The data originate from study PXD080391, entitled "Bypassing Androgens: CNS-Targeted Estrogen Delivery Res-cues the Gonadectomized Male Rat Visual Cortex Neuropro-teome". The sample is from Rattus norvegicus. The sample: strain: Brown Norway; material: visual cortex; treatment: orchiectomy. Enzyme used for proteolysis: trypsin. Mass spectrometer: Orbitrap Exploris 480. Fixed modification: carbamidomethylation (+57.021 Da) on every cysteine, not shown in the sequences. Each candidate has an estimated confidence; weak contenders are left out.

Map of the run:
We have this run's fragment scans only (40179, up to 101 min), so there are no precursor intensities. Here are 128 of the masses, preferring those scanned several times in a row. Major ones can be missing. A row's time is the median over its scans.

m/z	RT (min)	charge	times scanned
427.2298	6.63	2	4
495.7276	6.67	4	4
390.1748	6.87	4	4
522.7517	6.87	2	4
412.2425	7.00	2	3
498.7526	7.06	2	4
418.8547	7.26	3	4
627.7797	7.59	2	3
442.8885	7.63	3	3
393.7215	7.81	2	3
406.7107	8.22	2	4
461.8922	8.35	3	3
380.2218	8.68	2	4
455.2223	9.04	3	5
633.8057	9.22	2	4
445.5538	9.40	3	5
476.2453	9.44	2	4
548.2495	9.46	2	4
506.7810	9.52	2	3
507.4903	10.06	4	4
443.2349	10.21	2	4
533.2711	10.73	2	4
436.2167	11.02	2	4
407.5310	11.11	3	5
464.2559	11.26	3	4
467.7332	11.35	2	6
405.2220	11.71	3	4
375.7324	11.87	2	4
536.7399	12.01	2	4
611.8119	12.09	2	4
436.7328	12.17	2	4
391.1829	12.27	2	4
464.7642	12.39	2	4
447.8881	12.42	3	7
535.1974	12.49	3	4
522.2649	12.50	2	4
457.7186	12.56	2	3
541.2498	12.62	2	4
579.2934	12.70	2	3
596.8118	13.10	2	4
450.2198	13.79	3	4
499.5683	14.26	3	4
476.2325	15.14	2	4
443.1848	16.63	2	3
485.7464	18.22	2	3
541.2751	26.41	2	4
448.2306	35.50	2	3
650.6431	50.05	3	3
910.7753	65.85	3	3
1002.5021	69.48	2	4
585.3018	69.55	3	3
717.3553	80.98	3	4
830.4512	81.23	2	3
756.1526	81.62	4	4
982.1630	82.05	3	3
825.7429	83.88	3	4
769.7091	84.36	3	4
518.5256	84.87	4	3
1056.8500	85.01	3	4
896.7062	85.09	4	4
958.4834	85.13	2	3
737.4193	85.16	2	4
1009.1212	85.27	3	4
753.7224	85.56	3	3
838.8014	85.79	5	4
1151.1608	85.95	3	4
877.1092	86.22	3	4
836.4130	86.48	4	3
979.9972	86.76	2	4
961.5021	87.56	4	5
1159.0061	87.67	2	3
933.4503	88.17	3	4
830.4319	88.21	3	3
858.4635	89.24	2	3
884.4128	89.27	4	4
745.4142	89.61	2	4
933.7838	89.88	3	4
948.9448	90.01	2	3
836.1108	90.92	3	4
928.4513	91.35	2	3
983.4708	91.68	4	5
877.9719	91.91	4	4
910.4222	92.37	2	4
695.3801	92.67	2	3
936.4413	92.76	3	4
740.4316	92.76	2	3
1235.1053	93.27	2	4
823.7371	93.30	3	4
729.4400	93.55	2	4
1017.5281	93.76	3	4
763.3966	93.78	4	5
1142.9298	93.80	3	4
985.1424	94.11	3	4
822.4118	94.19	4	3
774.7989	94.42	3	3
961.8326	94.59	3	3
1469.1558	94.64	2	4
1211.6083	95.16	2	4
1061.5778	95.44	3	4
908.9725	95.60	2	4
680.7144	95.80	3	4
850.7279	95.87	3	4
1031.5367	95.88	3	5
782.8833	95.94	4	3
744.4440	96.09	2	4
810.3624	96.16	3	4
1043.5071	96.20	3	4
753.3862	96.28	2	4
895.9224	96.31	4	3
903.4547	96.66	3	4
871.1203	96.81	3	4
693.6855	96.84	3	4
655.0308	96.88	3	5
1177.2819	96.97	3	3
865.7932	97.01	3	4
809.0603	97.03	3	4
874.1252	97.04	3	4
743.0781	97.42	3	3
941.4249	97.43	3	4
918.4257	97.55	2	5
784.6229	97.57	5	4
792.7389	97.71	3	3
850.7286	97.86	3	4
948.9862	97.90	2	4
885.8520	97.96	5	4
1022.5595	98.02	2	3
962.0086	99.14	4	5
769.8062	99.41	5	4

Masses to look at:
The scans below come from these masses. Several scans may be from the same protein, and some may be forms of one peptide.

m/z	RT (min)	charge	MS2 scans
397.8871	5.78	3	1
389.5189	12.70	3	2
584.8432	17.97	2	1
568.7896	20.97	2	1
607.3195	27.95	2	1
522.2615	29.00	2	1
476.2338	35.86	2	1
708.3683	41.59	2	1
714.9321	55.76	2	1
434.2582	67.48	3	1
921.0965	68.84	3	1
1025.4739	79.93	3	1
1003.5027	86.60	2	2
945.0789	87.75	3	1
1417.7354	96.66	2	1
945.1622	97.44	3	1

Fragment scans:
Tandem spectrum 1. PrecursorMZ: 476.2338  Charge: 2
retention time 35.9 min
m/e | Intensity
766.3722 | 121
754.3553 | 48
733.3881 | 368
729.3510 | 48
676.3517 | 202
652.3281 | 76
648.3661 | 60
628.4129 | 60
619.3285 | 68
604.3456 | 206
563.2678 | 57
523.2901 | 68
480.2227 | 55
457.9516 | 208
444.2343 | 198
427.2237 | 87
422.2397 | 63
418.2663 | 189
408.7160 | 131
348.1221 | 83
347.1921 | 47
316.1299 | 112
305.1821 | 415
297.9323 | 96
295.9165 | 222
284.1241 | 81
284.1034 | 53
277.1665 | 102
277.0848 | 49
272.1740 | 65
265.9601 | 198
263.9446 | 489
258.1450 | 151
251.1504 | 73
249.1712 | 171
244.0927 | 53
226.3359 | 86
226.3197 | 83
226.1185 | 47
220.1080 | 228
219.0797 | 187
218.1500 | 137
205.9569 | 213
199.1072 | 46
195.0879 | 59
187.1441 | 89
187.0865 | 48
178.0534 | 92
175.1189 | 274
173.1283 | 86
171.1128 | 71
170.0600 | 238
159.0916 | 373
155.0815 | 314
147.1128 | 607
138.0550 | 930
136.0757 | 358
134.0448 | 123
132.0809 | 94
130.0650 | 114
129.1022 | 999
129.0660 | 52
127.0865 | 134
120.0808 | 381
Peptide matches:
* AM[Oxidation]EWISAK (prob. 0.99)
Marked peaks: 129.1022 [y1-H2O] | 147.1128 [y1] | 155.0815 [b2-CH4SO] | 159.0916 [immonium W] | 218.1500 [y2] | 219.0797 [b2] | 284.1241 [b3-CH4SO] | 305.1821 [y3] | 348.1221 [b3] | 418.2663 [y4] | 444.2343 [precursor-CH4SO++] | 604.3456 [y5] | 733.3881 [y6]

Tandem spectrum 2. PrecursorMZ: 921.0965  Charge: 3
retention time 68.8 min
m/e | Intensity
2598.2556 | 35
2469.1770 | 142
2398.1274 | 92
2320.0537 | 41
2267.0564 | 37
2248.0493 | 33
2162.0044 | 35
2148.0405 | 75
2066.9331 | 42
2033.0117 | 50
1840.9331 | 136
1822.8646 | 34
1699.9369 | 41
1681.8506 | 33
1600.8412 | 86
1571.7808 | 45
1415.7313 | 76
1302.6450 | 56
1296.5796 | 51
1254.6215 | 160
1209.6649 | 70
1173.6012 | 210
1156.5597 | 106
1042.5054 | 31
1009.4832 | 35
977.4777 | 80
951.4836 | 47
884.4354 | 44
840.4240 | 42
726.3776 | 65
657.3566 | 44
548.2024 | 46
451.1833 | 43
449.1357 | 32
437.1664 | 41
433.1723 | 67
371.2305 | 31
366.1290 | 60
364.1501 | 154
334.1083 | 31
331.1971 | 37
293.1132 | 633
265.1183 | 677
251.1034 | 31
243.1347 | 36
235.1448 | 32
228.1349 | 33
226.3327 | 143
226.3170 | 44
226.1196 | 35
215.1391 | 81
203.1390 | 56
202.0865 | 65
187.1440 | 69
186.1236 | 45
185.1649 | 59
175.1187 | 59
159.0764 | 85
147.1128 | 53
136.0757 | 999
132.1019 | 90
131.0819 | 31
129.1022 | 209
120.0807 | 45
Peptide matches:
* YEASYDMSDVGKLEPVHNHGELSAI (prob. 0.99)
Marked peaks: 131.0819 [internal AS-CO] | 132.1019 [y1] | 136.0757 [immonium Y] | 159.0764 [internal AS] | 186.1236 [internal GK] | 203.1390 [y2] | 215.1391 [internal LE-CO] | 243.1347 [internal LE] | 251.1034 [internal SY] | 265.1183 [a2] | 293.1132 [b2] | 334.1083 [internal DMS] | 364.1501 [b3] | 366.1290 [internal SYD] | 371.2305 [internal KLE] | 433.1723 [b4-H2O] | 437.1664 [internal ASYD] | 449.1357 [internal DMSD] | 451.1833 [b4] | 726.3776 [y7] | 840.4240 [y8] | 951.4836 [y18++] | 977.4777 [y9] | 1156.5597 [y11-NH3] | 1173.6012 [y11] | 1302.6450 [y12] | 1415.7313 [y13] | 1600.8412 [y15] | 2033.0117 [y19] | 2148.0405 [y20] | 2398.1274 [y22] | 2469.1770 [y23]

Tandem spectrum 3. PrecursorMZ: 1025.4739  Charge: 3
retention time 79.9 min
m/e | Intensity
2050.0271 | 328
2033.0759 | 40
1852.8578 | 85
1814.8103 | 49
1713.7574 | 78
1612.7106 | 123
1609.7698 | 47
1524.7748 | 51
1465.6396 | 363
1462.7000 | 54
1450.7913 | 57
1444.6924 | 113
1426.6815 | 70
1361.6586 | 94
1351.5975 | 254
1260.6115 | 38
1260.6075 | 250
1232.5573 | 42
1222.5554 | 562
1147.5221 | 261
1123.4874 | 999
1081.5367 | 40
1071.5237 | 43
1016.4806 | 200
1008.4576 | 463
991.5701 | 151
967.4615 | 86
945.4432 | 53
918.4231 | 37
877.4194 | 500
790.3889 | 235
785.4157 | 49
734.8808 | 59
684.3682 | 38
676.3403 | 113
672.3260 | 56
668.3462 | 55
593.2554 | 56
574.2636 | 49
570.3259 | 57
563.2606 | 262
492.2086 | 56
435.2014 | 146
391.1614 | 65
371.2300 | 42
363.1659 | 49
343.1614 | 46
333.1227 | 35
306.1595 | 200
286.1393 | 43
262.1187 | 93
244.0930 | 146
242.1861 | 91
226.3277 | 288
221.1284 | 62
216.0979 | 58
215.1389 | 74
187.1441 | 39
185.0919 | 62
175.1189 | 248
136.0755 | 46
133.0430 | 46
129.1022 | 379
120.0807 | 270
Peptide matches:
* LKEAQNTCAMLTTFNEVDMSNIQEMR (prob. 0.99)
Marked peaks: 120.0807 [immonium F] | 133.0430 [immonium C(cam)] | 175.1189 [y1] | 187.1441 [internal LT-CO] | 215.1389 [internal LT] | 216.0979 [internal NT] | 242.1861 [b2] | 244.0930 [internal NE] | 262.1187 [internal FN] | 306.1595 [y2] | 333.1227 [internal TCA] | 343.1614 [internal NEV] | 363.1659 [internal TFN] | 371.2300 [b3] | 391.1614 [internal FNE] | 435.2014 [y3] | 492.2086 [internal TFNE] | 563.2606 [y4] | 570.3259 [b5] | 574.2636 [b10++] | 672.3260 [b12-H2O++] | 676.3403 [y5] | 684.3682 [b6] | 785.4157 [b7] | 790.3889 [y6] | 877.4194 [y7] | 918.4231 [b16-NH3++] | 945.4432 [b8] | 967.4615 [b17-H2O++] | 1008.4576 [y8] | 1016.4806 [b9] | 1123.4874 [y9] | 1147.5221 [b10] | 1222.5554 [y10] | 1260.6075 [b11] | 1351.5975 [y11] | 1361.6586 [b12] | 1444.6924 [b13-H2O] | 1462.7000 [b13] | 1465.6396 [y12] | 1609.7698 [b14] | 1612.7106 [y13] | 1713.7574 [y14] | 1814.8103 [y15] | 1852.8578 [b16]

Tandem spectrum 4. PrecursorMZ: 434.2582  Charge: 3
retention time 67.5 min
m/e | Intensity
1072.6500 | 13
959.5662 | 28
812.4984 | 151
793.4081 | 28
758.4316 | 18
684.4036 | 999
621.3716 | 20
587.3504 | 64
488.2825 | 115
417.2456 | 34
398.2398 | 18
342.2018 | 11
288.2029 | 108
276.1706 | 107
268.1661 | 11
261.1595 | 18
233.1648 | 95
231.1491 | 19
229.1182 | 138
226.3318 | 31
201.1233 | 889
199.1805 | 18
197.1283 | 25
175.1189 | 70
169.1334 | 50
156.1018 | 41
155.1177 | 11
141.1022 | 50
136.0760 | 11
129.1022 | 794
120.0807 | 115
Peptide matches:
* DLLFKPVAELR (prob. 0.99)
Marked peaks: 120.0807 [immonium F] | 169.1334 [internal PV-CO] | 175.1189 [y1] | 197.1283 [internal PV] | 201.1233 [a2] | 229.1182 [b2] | 233.1648 [internal LF-CO] | 261.1595 [internal LF] | 268.1661 [internal PVA] | 276.1706 [internal FK] | 288.2029 [y2] | 342.2018 [b3] | 398.2398 [b7-H2O++] | 417.2456 [y3] | 488.2825 [y4] | 587.3504 [y5] | 684.4036 [y6] | 812.4984 [y7] | 959.5662 [y8] | 1072.6500 [y9]

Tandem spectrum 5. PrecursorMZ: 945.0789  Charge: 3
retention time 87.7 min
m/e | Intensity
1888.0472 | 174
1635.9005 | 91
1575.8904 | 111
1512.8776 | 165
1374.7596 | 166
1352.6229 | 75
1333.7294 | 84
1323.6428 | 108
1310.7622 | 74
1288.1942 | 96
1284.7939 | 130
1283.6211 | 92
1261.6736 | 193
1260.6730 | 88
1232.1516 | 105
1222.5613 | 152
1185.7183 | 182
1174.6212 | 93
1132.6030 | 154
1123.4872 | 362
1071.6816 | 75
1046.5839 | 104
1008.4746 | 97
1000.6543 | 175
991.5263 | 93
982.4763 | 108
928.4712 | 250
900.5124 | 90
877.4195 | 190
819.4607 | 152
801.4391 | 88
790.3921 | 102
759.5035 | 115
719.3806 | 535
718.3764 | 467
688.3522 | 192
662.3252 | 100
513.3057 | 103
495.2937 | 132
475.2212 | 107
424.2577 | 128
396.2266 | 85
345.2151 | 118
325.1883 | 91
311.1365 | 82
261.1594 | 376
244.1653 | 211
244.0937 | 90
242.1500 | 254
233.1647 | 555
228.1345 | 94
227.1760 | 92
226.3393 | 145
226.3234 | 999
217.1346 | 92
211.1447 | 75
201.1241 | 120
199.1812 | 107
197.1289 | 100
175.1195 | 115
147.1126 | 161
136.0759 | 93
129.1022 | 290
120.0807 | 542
Compared with scan 3, the neutral mass is about 241.18 Da lighter. Shared peaks include scan 3's y1, y6, y7, y8, y9 and y10.
Peptide matches:
* EAQNTCAMLTTFNEVDMSNIQEMR (prob. 0.90)
Marked peaks: 120.0807 [immonium F] | 175.1195 [y1] | 311.1365 [b3-H2O] | 790.3921 [y6] | 877.4195 [y7] | 1008.4746 [y8] | 1123.4872 [y9] | 1222.5613 [y10]
Likely interfering peptide: LFLNEDDKPHNPMVNAGAIVVTSLIK, charge 3, m/z 945.84; its peaks: 147.1126 [y1] | 261.1594 [b2] | 759.5035 [y7] | 1071.6816 [y11] | 1185.7183 [y12] | 1284.7939 [y13] | 1323.6428 [b11]

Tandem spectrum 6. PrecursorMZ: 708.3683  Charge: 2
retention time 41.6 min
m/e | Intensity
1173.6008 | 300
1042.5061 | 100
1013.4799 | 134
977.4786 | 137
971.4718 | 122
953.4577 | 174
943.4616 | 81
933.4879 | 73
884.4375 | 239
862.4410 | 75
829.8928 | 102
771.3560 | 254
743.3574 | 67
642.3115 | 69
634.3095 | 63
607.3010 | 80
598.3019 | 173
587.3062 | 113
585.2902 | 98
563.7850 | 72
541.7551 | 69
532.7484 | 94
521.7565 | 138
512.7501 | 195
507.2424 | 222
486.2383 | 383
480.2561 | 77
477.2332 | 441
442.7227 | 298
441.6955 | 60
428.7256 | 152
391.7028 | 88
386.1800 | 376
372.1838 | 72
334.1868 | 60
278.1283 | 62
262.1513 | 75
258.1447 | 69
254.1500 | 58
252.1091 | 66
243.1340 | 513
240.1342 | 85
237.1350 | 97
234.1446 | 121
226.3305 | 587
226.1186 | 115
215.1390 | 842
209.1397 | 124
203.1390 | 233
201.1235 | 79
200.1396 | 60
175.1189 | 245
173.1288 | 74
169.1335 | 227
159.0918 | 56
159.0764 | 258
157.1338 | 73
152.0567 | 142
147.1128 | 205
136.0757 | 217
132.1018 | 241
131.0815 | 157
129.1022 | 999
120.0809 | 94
Relative to scan 2, this peptide measures about 1345.55 Da lighter. The peaks in common include scan 2's y1, y2, y9 and y11.
Peptide matches:
* LEPVHNHGELSAI (prob. 0.99)
Marked peaks: 132.1018 [y1] | 203.1390 [y2] | 215.1390 [a2] | 243.1340 [b2] | 334.1868 [internal PVH] | 442.7227 [b8++] | 507.2424 [b9++] | 563.7850 [b10++] | 585.2902 [internal PVHNH] | 587.3062 [y11++] | 598.3019 [b11-H2O++] | 607.3010 [b11++] | 634.3095 [b12-NH3++] | 642.3115 [internal PVHNHG] | 884.4375 [b8] | 977.4786 [y9] | 1013.4799 [b9] | 1173.6008 [y11]

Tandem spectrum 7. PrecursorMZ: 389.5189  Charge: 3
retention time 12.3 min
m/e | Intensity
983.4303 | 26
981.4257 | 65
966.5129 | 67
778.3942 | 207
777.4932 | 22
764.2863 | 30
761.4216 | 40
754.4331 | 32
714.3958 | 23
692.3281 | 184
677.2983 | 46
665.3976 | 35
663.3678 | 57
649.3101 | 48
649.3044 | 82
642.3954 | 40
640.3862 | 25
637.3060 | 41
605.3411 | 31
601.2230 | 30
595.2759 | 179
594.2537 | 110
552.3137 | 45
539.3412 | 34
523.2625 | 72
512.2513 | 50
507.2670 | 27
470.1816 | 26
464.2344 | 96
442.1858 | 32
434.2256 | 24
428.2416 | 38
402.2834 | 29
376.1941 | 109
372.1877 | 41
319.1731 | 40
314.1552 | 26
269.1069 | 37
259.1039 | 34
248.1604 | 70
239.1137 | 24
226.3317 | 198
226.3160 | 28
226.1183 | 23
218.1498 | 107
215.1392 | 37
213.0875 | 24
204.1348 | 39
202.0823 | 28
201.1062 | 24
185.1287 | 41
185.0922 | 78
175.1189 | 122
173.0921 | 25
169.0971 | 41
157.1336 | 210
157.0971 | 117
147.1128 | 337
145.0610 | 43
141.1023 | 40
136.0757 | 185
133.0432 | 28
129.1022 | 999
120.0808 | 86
Peptide matches:
* GKGGSMHMYAK (prob. 0.99)
Marked peaks: 129.1022 [y1-H2O] | 136.0757 [immonium Y] | 147.1128 [y1] | 169.0971 [b2-NH3] | 218.1498 [y2] | 226.1183 [b3-NH3] | 512.2513 [y4] | 649.3101 [y5] | 981.4257 [y9]

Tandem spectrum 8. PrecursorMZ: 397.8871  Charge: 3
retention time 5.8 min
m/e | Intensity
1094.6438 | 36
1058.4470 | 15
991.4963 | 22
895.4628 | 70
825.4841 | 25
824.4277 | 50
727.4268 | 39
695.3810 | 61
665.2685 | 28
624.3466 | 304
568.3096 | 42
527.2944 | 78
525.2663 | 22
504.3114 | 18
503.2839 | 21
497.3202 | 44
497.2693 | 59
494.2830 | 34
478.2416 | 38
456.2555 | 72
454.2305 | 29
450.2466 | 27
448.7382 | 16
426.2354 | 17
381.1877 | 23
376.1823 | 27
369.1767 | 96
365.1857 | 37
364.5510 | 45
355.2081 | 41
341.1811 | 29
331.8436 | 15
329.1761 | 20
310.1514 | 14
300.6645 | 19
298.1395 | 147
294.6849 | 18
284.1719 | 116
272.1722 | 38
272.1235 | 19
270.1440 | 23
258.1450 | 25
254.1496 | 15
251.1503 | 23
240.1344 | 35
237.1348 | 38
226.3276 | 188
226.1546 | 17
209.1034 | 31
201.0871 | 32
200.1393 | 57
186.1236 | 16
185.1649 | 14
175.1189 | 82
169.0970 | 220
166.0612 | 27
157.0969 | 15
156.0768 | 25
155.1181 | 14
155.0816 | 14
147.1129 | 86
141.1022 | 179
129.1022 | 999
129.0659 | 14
Peptide matches:
* AKPAEAPATAHK (prob. 0.99)
Marked peaks: 129.1022 [y1-H2O] | 147.1129 [y1] | 200.1393 [b2] | 240.1344 [b5-H2O++] | 270.1440 [internal PAT] | 272.1235 [internal AEA] | 284.1719 [y2] | 298.1395 [internal PAE] | 310.1514 [internal TAH] | 341.1811 [internal APAT] | 355.2081 [y3] | 369.1767 [internal PAEA] | 381.1877 [internal ATAH] | 426.2354 [internal KPAE] | 456.2555 [y4] | 478.2416 [internal PATAH] | 497.2693 [b5] | 527.2944 [y5] | 568.3096 [b6] | 624.3466 [y6] | 695.3810 [y7] | 824.4277 [y8] | 895.4628 [y9]

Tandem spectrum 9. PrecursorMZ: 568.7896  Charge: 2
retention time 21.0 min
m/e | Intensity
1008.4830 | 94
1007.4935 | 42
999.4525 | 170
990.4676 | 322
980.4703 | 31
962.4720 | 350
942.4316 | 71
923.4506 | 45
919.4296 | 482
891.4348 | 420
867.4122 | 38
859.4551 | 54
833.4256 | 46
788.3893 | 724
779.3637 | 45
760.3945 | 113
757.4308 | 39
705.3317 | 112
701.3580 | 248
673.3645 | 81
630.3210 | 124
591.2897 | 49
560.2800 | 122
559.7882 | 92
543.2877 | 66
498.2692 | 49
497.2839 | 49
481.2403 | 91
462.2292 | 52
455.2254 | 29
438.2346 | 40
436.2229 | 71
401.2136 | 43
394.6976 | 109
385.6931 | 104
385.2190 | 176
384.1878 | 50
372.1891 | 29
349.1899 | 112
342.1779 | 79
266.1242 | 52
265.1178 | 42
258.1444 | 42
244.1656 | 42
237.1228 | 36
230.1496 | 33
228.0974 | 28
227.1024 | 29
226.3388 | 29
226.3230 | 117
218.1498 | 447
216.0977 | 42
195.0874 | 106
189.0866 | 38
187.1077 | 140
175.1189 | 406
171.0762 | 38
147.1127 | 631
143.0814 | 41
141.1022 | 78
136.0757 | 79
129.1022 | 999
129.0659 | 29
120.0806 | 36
Peptide matches:
* RLDSASASMAK (prob. 0.99)
Marked peaks: 129.1022 [y1-H2O] | 147.1127 [y1] | 218.1498 [y2] | 342.1779 [b7-H2O++] | 349.1899 [y3] | 385.2190 [b3] | 385.6931 [b8-H2O++] | 394.6976 [b8++] | 436.2229 [y4] | 455.2254 [b4-NH3] | 543.2877 [b5] | 559.7882 [precursor-H2O++] | 560.2800 [precursor-NH3++] | 630.3210 [b6] | 673.3645 [a7] | 701.3580 [b7] | 760.3945 [a8] | 788.3893 [b8] | 891.4348 [a9] | 919.4296 [b9] | 962.4720 [a10] | 980.4703 [y10] | 990.4676 [b10]

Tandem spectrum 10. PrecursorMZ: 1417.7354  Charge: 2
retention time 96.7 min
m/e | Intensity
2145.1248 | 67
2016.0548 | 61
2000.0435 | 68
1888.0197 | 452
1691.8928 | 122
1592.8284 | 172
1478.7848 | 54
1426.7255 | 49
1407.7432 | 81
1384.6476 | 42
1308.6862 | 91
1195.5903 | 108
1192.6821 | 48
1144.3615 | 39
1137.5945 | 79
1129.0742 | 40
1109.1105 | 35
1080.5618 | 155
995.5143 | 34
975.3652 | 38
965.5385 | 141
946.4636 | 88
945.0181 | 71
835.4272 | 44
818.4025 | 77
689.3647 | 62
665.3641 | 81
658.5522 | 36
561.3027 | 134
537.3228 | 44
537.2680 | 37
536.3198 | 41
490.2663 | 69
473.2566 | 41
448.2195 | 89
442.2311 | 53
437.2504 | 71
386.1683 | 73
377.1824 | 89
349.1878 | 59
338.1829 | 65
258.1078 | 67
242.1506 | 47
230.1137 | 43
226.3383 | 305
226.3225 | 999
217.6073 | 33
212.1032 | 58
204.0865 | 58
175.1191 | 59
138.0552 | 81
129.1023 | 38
Peptide matches:
* ASAFALQEQPVVNAVIDDATKEVVYR with an M+1 precursor (prob. 0.99)
Marked peaks: 175.1191 [y1] | 212.1032 [b3-H2O] | 230.1137 [b3] | 242.1506 [internal LQ] | 258.1078 [internal QE] | 338.1829 [y2] | 349.1878 [a4] | 377.1824 [b4] | 386.1683 [internal QEQ] | 437.2504 [y3] | 442.2311 [internal ALQE] | 448.2195 [b5] | 536.3198 [y4] | 537.3228 [y4 isotope] | 561.3027 [b6] | 665.3641 [y5] | 689.3647 [b7] | 818.4025 [b8] | 946.4636 [b9] | 965.5385 [y8] | 1080.5618 [y9] | 1195.5903 [y10] | 1308.6862 [y11] | 1407.7432 [y12] | 1426.7255 [b14] | 1478.7848 [y13] | 1592.8284 [y14] | 1691.8928 [y15] | 1888.0197 [y17] | 2016.0548 [y18] | 2145.1248 [y19]

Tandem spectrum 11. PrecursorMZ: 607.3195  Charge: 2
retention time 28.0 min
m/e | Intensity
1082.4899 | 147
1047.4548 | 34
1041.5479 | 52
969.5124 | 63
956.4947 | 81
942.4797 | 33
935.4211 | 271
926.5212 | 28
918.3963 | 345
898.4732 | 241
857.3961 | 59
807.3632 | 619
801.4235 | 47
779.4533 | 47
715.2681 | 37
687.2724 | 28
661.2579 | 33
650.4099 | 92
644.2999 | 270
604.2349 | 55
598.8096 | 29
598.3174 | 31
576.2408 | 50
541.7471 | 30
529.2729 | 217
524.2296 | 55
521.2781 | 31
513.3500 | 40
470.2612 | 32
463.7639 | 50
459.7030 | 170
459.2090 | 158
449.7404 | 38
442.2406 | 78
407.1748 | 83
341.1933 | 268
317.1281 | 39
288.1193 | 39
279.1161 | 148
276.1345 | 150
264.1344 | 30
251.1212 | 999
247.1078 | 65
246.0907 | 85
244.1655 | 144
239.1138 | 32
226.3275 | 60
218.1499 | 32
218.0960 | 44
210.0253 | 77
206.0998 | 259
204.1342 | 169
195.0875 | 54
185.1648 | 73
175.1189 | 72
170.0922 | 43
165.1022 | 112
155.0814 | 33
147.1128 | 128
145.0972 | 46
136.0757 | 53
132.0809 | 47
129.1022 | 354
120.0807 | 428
Peptide matches:
* ATDFEHRIPK (prob. 0.99)
Marked peaks: 120.0807 [immonium F] | 129.1022 [y1-H2O] | 145.0972 [a2] | 147.1128 [y1] | 155.0814 [b2-H2O] | 244.1655 [y2] | 288.1193 [b3] | 463.7639 [y7++] | 513.3500 [y4] | 521.2781 [y8++] | 598.3174 [precursor-H2O++] | 598.8096 [precursor-NH3++] | 650.4099 [y5] | 779.4533 [y6] | 857.3961 [b7] | 926.5212 [y7] | 1041.5479 [y8]
Likely interfering peptide: NMAPSQQSPVR, charge 2, m/z 607.80; its peaks: 175.1189 [y1] | 246.0907 [b2] | 317.1281 [b3] | 801.4235 [y7] | 898.4732 [y8] | 969.5124 [y9]

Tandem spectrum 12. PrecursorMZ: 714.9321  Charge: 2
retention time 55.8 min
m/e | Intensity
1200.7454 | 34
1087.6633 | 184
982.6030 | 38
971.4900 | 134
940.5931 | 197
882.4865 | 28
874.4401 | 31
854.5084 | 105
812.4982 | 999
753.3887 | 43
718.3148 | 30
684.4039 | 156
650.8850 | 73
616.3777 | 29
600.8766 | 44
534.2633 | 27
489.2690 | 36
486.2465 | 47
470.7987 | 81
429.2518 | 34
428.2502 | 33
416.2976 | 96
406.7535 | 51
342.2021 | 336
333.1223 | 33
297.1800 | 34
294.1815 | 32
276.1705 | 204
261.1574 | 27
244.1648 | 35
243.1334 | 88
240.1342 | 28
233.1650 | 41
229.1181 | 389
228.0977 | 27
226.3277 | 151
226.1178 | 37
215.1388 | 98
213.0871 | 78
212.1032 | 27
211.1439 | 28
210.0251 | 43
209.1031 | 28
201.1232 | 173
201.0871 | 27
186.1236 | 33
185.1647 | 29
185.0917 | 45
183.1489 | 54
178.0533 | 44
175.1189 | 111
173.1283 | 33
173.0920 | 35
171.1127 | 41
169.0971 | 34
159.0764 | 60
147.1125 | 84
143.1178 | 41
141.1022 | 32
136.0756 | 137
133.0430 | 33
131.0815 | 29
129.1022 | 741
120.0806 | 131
Against scan 4, this peptide measures about 128.10 Da heavier. Shared peaks include that scan's b2 and b3. Shifted by that mass: scan 4's y2 to 416.2976 (y3 here), y4 to 616.3777 (y5 here), y6 to 812.4982 (y7 here), y7 to 940.5931 (y8 here), y8 to 1087.6633 (y9 here).
Peptide matches:
* DLLFKPVAELRK (prob. 0.99)
Marked peaks: 120.0806 [immonium F] | 129.1022 [y1-H2O] | 143.1178 [internal VA-CO] | 147.1125 [y1] | 171.1127 [internal VA] | 173.0920 [internal AE-CO] | 201.0871 [internal AE] | 201.1232 [a2] | 215.1388 [internal EL-CO] | 229.1181 [b2] | 233.1650 [internal LF-CO] | 243.1334 [internal EL] | 261.1574 [internal LF] | 276.1705 [internal FK] | 342.2021 [b3] | 406.7535 [y7++] | 416.2976 [y3] | 470.7987 [y8++] | 489.2690 [b4] | 600.8766 [y10++] | 616.3777 [y5] | 812.4982 [y7] | 940.5931 [y8] | 1087.6633 [y9] | 1200.7454 [y10]

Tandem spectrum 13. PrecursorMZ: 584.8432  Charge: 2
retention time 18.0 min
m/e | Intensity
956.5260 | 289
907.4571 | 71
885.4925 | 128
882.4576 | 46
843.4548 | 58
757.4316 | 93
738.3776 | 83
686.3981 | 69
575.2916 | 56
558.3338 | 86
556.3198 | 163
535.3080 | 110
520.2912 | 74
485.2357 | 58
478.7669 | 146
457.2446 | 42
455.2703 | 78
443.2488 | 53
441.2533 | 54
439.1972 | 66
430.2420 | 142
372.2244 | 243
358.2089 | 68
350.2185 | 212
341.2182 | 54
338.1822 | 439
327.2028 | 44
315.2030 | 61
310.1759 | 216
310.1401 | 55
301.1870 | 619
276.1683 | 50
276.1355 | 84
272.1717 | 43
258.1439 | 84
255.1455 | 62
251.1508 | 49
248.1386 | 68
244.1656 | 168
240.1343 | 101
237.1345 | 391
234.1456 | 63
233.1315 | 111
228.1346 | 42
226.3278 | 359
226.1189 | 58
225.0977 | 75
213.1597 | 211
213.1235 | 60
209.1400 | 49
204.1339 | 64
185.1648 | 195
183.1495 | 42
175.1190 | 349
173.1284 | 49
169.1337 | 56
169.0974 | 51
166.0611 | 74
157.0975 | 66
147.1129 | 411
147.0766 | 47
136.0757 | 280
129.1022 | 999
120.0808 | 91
Peptide matches:
* VLAGAAQKPASR (prob. 0.99)
Marked peaks: 175.1190 [y1] | 185.1648 [a2] | 213.1597 [b2] | 341.2182 [b4] | 430.2420 [y4] | 443.2488 [y9++] | 478.7669 [y10++] | 535.3080 [y11++] | 558.3338 [y5] | 686.3981 [y6] | 757.4316 [y7] | 885.4925 [y9] | 956.5260 [y10]

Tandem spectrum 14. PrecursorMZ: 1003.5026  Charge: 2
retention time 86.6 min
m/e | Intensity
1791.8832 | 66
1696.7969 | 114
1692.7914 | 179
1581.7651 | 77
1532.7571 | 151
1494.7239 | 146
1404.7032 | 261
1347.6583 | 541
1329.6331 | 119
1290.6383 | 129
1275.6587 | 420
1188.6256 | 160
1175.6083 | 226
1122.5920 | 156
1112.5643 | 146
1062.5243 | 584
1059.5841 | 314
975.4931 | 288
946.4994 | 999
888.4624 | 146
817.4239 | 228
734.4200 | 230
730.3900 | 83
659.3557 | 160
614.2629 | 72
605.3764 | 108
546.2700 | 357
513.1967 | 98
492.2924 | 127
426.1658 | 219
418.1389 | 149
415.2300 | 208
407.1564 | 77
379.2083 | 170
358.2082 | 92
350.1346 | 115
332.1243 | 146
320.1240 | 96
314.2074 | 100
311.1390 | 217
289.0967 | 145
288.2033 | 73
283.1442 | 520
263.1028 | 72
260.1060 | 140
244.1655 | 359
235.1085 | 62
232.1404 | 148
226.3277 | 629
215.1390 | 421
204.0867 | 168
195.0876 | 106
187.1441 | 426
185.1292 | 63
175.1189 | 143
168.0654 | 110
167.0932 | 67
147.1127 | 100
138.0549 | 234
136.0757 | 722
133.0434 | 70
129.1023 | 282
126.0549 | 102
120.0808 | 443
Peptide matches:
* TIVCQESELPDELLFGR (prob. 0.99)
Marked peaks: 120.0808 [immonium F] | 133.0434 [immonium C(cam)] | 175.1189 [y1] | 187.1441 [a2] | 215.1390 [b2] | 232.1404 [y2] | 314.2074 [b3] | 379.2083 [y3] | 418.1389 [internal CQE] | 492.2924 [y4] | 605.3764 [y5] | 734.4200 [y6] | 946.4994 [y8] | 1059.5841 [y9] | 1188.6256 [y10] | 1275.6587 [y11] | 1404.7032 [y12] | 1532.7571 [y13] | 1692.7914 [y14]
Likely interfering peptide: YFDSFGDLSSASAIMGNPK, charge 2, m/z 1003.96; its peaks: 147.1127 [y1] | 244.1655 [y2] | 311.1390 [b2] | 358.2082 [y3] | 415.2300 [y4] | 426.1658 [b3] | 513.1967 [b4] | 546.2700 [y5] | 659.3557 [y6] | 730.3900 [y7] | 817.4239 [y8] | 888.4624 [y9] | 975.4931 [y10] | 1062.5243 [y11] | 1175.6083 [y12] | 1290.6383 [y13] | 1347.6583 [y14] | 1494.7239 [y15] | 1581.7651 [y16]

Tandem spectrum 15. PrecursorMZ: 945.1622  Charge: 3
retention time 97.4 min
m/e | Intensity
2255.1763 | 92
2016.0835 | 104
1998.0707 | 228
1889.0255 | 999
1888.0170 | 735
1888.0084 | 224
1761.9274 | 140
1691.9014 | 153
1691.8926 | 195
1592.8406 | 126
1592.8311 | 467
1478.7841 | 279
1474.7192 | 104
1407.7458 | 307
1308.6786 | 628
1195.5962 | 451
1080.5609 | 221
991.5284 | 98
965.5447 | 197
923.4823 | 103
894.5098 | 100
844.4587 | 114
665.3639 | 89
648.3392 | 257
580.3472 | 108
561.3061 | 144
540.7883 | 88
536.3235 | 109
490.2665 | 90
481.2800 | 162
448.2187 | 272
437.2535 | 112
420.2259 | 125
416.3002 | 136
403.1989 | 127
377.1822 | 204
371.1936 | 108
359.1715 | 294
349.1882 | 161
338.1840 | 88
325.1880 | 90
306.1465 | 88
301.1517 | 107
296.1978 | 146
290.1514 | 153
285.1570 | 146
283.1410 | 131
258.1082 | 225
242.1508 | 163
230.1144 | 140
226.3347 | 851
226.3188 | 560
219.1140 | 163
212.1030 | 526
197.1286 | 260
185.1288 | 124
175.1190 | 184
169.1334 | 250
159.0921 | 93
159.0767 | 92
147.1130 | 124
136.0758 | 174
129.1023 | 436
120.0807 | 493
Peptide matches:
* ASAFALQEQPVVNAVIDDATKEVVYR (prob. 0.99)
Marked peaks: 120.0807 [immonium F] | 136.0758 [immonium Y] | 159.0767 [b2] | 169.1334 [internal PV-CO] | 175.1190 [y1] | 185.1288 [internal AL] | 197.1286 [internal PV] | 212.1030 [b3-H2O] | 219.1140 [internal AF] | 230.1144 [b3] | 242.1508 [internal LQ] | 258.1082 [internal QE] | 285.1570 [internal VNA] | 290.1514 [internal AFA] | 296.1978 [internal PVV] | 306.1465 [internal SAF] | 325.1880 [internal QPV] | 338.1840 [y2] | 349.1882 [a4] | 359.1715 [b4-H2O] | 371.1936 [internal LQE] | 377.1822 [b4] | 420.2259 [y3-NH3] | 437.2535 [y3] | 448.2187 [b5] | 481.2800 [internal PVVNA] | 536.3235 [y4] | 540.7883 [y9++] | 561.3061 [b6] | 580.3472 [internal PVVNAV] | 648.3392 [y5-NH3] | 665.3639 [y5] | 894.5098 [y7] | 965.5447 [y8] | 1080.5609 [y9] | 1195.5962 [y10] | 1308.6786 [y11] | 1407.7458 [y12] | 1478.7841 [y13] | 1592.8311 [y14] | 1691.8926 [y15] | 1888.0170 [y17] | 1889.0255 [y17 isotope] | 1998.0707 [y18-H2O] | 2016.0835 [y18] | 2255.1763 [y20-H2O]

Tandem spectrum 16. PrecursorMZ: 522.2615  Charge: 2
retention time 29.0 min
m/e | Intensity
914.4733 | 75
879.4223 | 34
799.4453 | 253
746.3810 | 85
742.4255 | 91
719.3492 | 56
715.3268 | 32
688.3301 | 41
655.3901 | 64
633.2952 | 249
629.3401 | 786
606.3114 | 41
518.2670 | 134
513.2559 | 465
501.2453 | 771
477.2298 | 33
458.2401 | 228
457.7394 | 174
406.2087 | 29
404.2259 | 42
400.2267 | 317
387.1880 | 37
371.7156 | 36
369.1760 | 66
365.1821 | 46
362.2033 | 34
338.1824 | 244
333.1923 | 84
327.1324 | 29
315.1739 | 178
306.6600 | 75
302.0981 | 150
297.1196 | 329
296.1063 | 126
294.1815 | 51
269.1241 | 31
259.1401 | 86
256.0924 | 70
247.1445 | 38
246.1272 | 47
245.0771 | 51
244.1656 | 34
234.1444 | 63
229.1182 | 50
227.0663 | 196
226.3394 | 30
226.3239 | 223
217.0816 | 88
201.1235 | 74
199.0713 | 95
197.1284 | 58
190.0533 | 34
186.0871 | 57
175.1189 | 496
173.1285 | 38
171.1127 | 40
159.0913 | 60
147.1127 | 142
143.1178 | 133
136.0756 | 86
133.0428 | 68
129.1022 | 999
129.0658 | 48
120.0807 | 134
Peptide matches:
* EDGLKYYR (prob. 0.99)
Marked peaks: 136.0756 [immonium Y] | 143.1178 [internal GL-CO] | 171.1127 [internal GL] | 175.1189 [y1] | 217.0816 [a2] | 227.0663 [b2-H2O] | 245.0771 [b2] | 302.0981 [b3] | 306.6600 [y4-NH3++] | 315.1739 [y4++] | 327.1324 [internal YY] | 338.1824 [y2] | 371.7156 [y5++] | 400.2267 [y6++] | 457.7394 [y7++] | 501.2453 [y3] | 513.2559 [precursor-H2O++] | 629.3401 [y4] | 688.3301 [b6-H2O] | 742.4255 [y5] | 799.4453 [y6] | 914.4733 [y7]

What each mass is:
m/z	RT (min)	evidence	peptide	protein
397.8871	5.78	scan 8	AKPAEAPATAHK	a variant or close relative of Dlst
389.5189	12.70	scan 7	GKGGSMHMYAK	Pdha1 (or a close relative)
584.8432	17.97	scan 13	VLAGAAQKPASR	Pdha1
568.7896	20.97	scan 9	RLDSASASMAK	Acadl
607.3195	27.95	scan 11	ATDFEHRIPK	Pfkp
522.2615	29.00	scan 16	EDGLKYYR	Pdha1
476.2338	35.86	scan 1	AM[Oxidation]EWISAK	Pfkp
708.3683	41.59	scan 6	LEPVHNHGELSAI	Pfkp
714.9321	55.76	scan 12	DLLFKPVAELRK	Pfkp
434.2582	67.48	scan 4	DLLFKPVAELR	Pfkp
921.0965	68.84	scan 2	YEASYDMSDVGKLEPVHNHGELSAI	Pfkp
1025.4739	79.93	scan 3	LKEAQNTCAMLTTFNEVDMSNIQEMR	Dlst
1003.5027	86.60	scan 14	TIVCQESELPDELLFGR	Lancl2
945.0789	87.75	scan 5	EAQNTCAMLTTFNEVDMSNIQEMR	Dlst
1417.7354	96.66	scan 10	ASAFALQEQPVVNAVIDDATKEVVYR with an M+1 precursor	Dlst
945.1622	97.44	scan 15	ASAFALQEQPVVNAVIDDATKEVVYR	Dlst

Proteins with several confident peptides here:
- Scans 1, 2, 4, 6, 11 and 12: 6 peptides of ATP-dependent 6-phosphofructokinase, platelet type (Pfkp, P47860). These scans cover residues 693-700, 726-747 and 764-788 of its 788 residues.
- Scans 3, 5, 8, 10 and 15: 4 peptides of Dihydrolipoyllysine-residue succinyltransferase component of 2-oxoglutarate dehydrogenase complex, mitochondrial (Dlst, Q01205) or of its close relatives.
- Scans 7, 13 and 16: 3 peptides of Pyruvate dehydrogenase E1 component subunit alpha, somatic form, mitochondrial (Pdha1, P26284). These scans cover residues 11-22, 59-66 and 148-158 of its 390 residues. 1 of the peptides could also come from a close relative.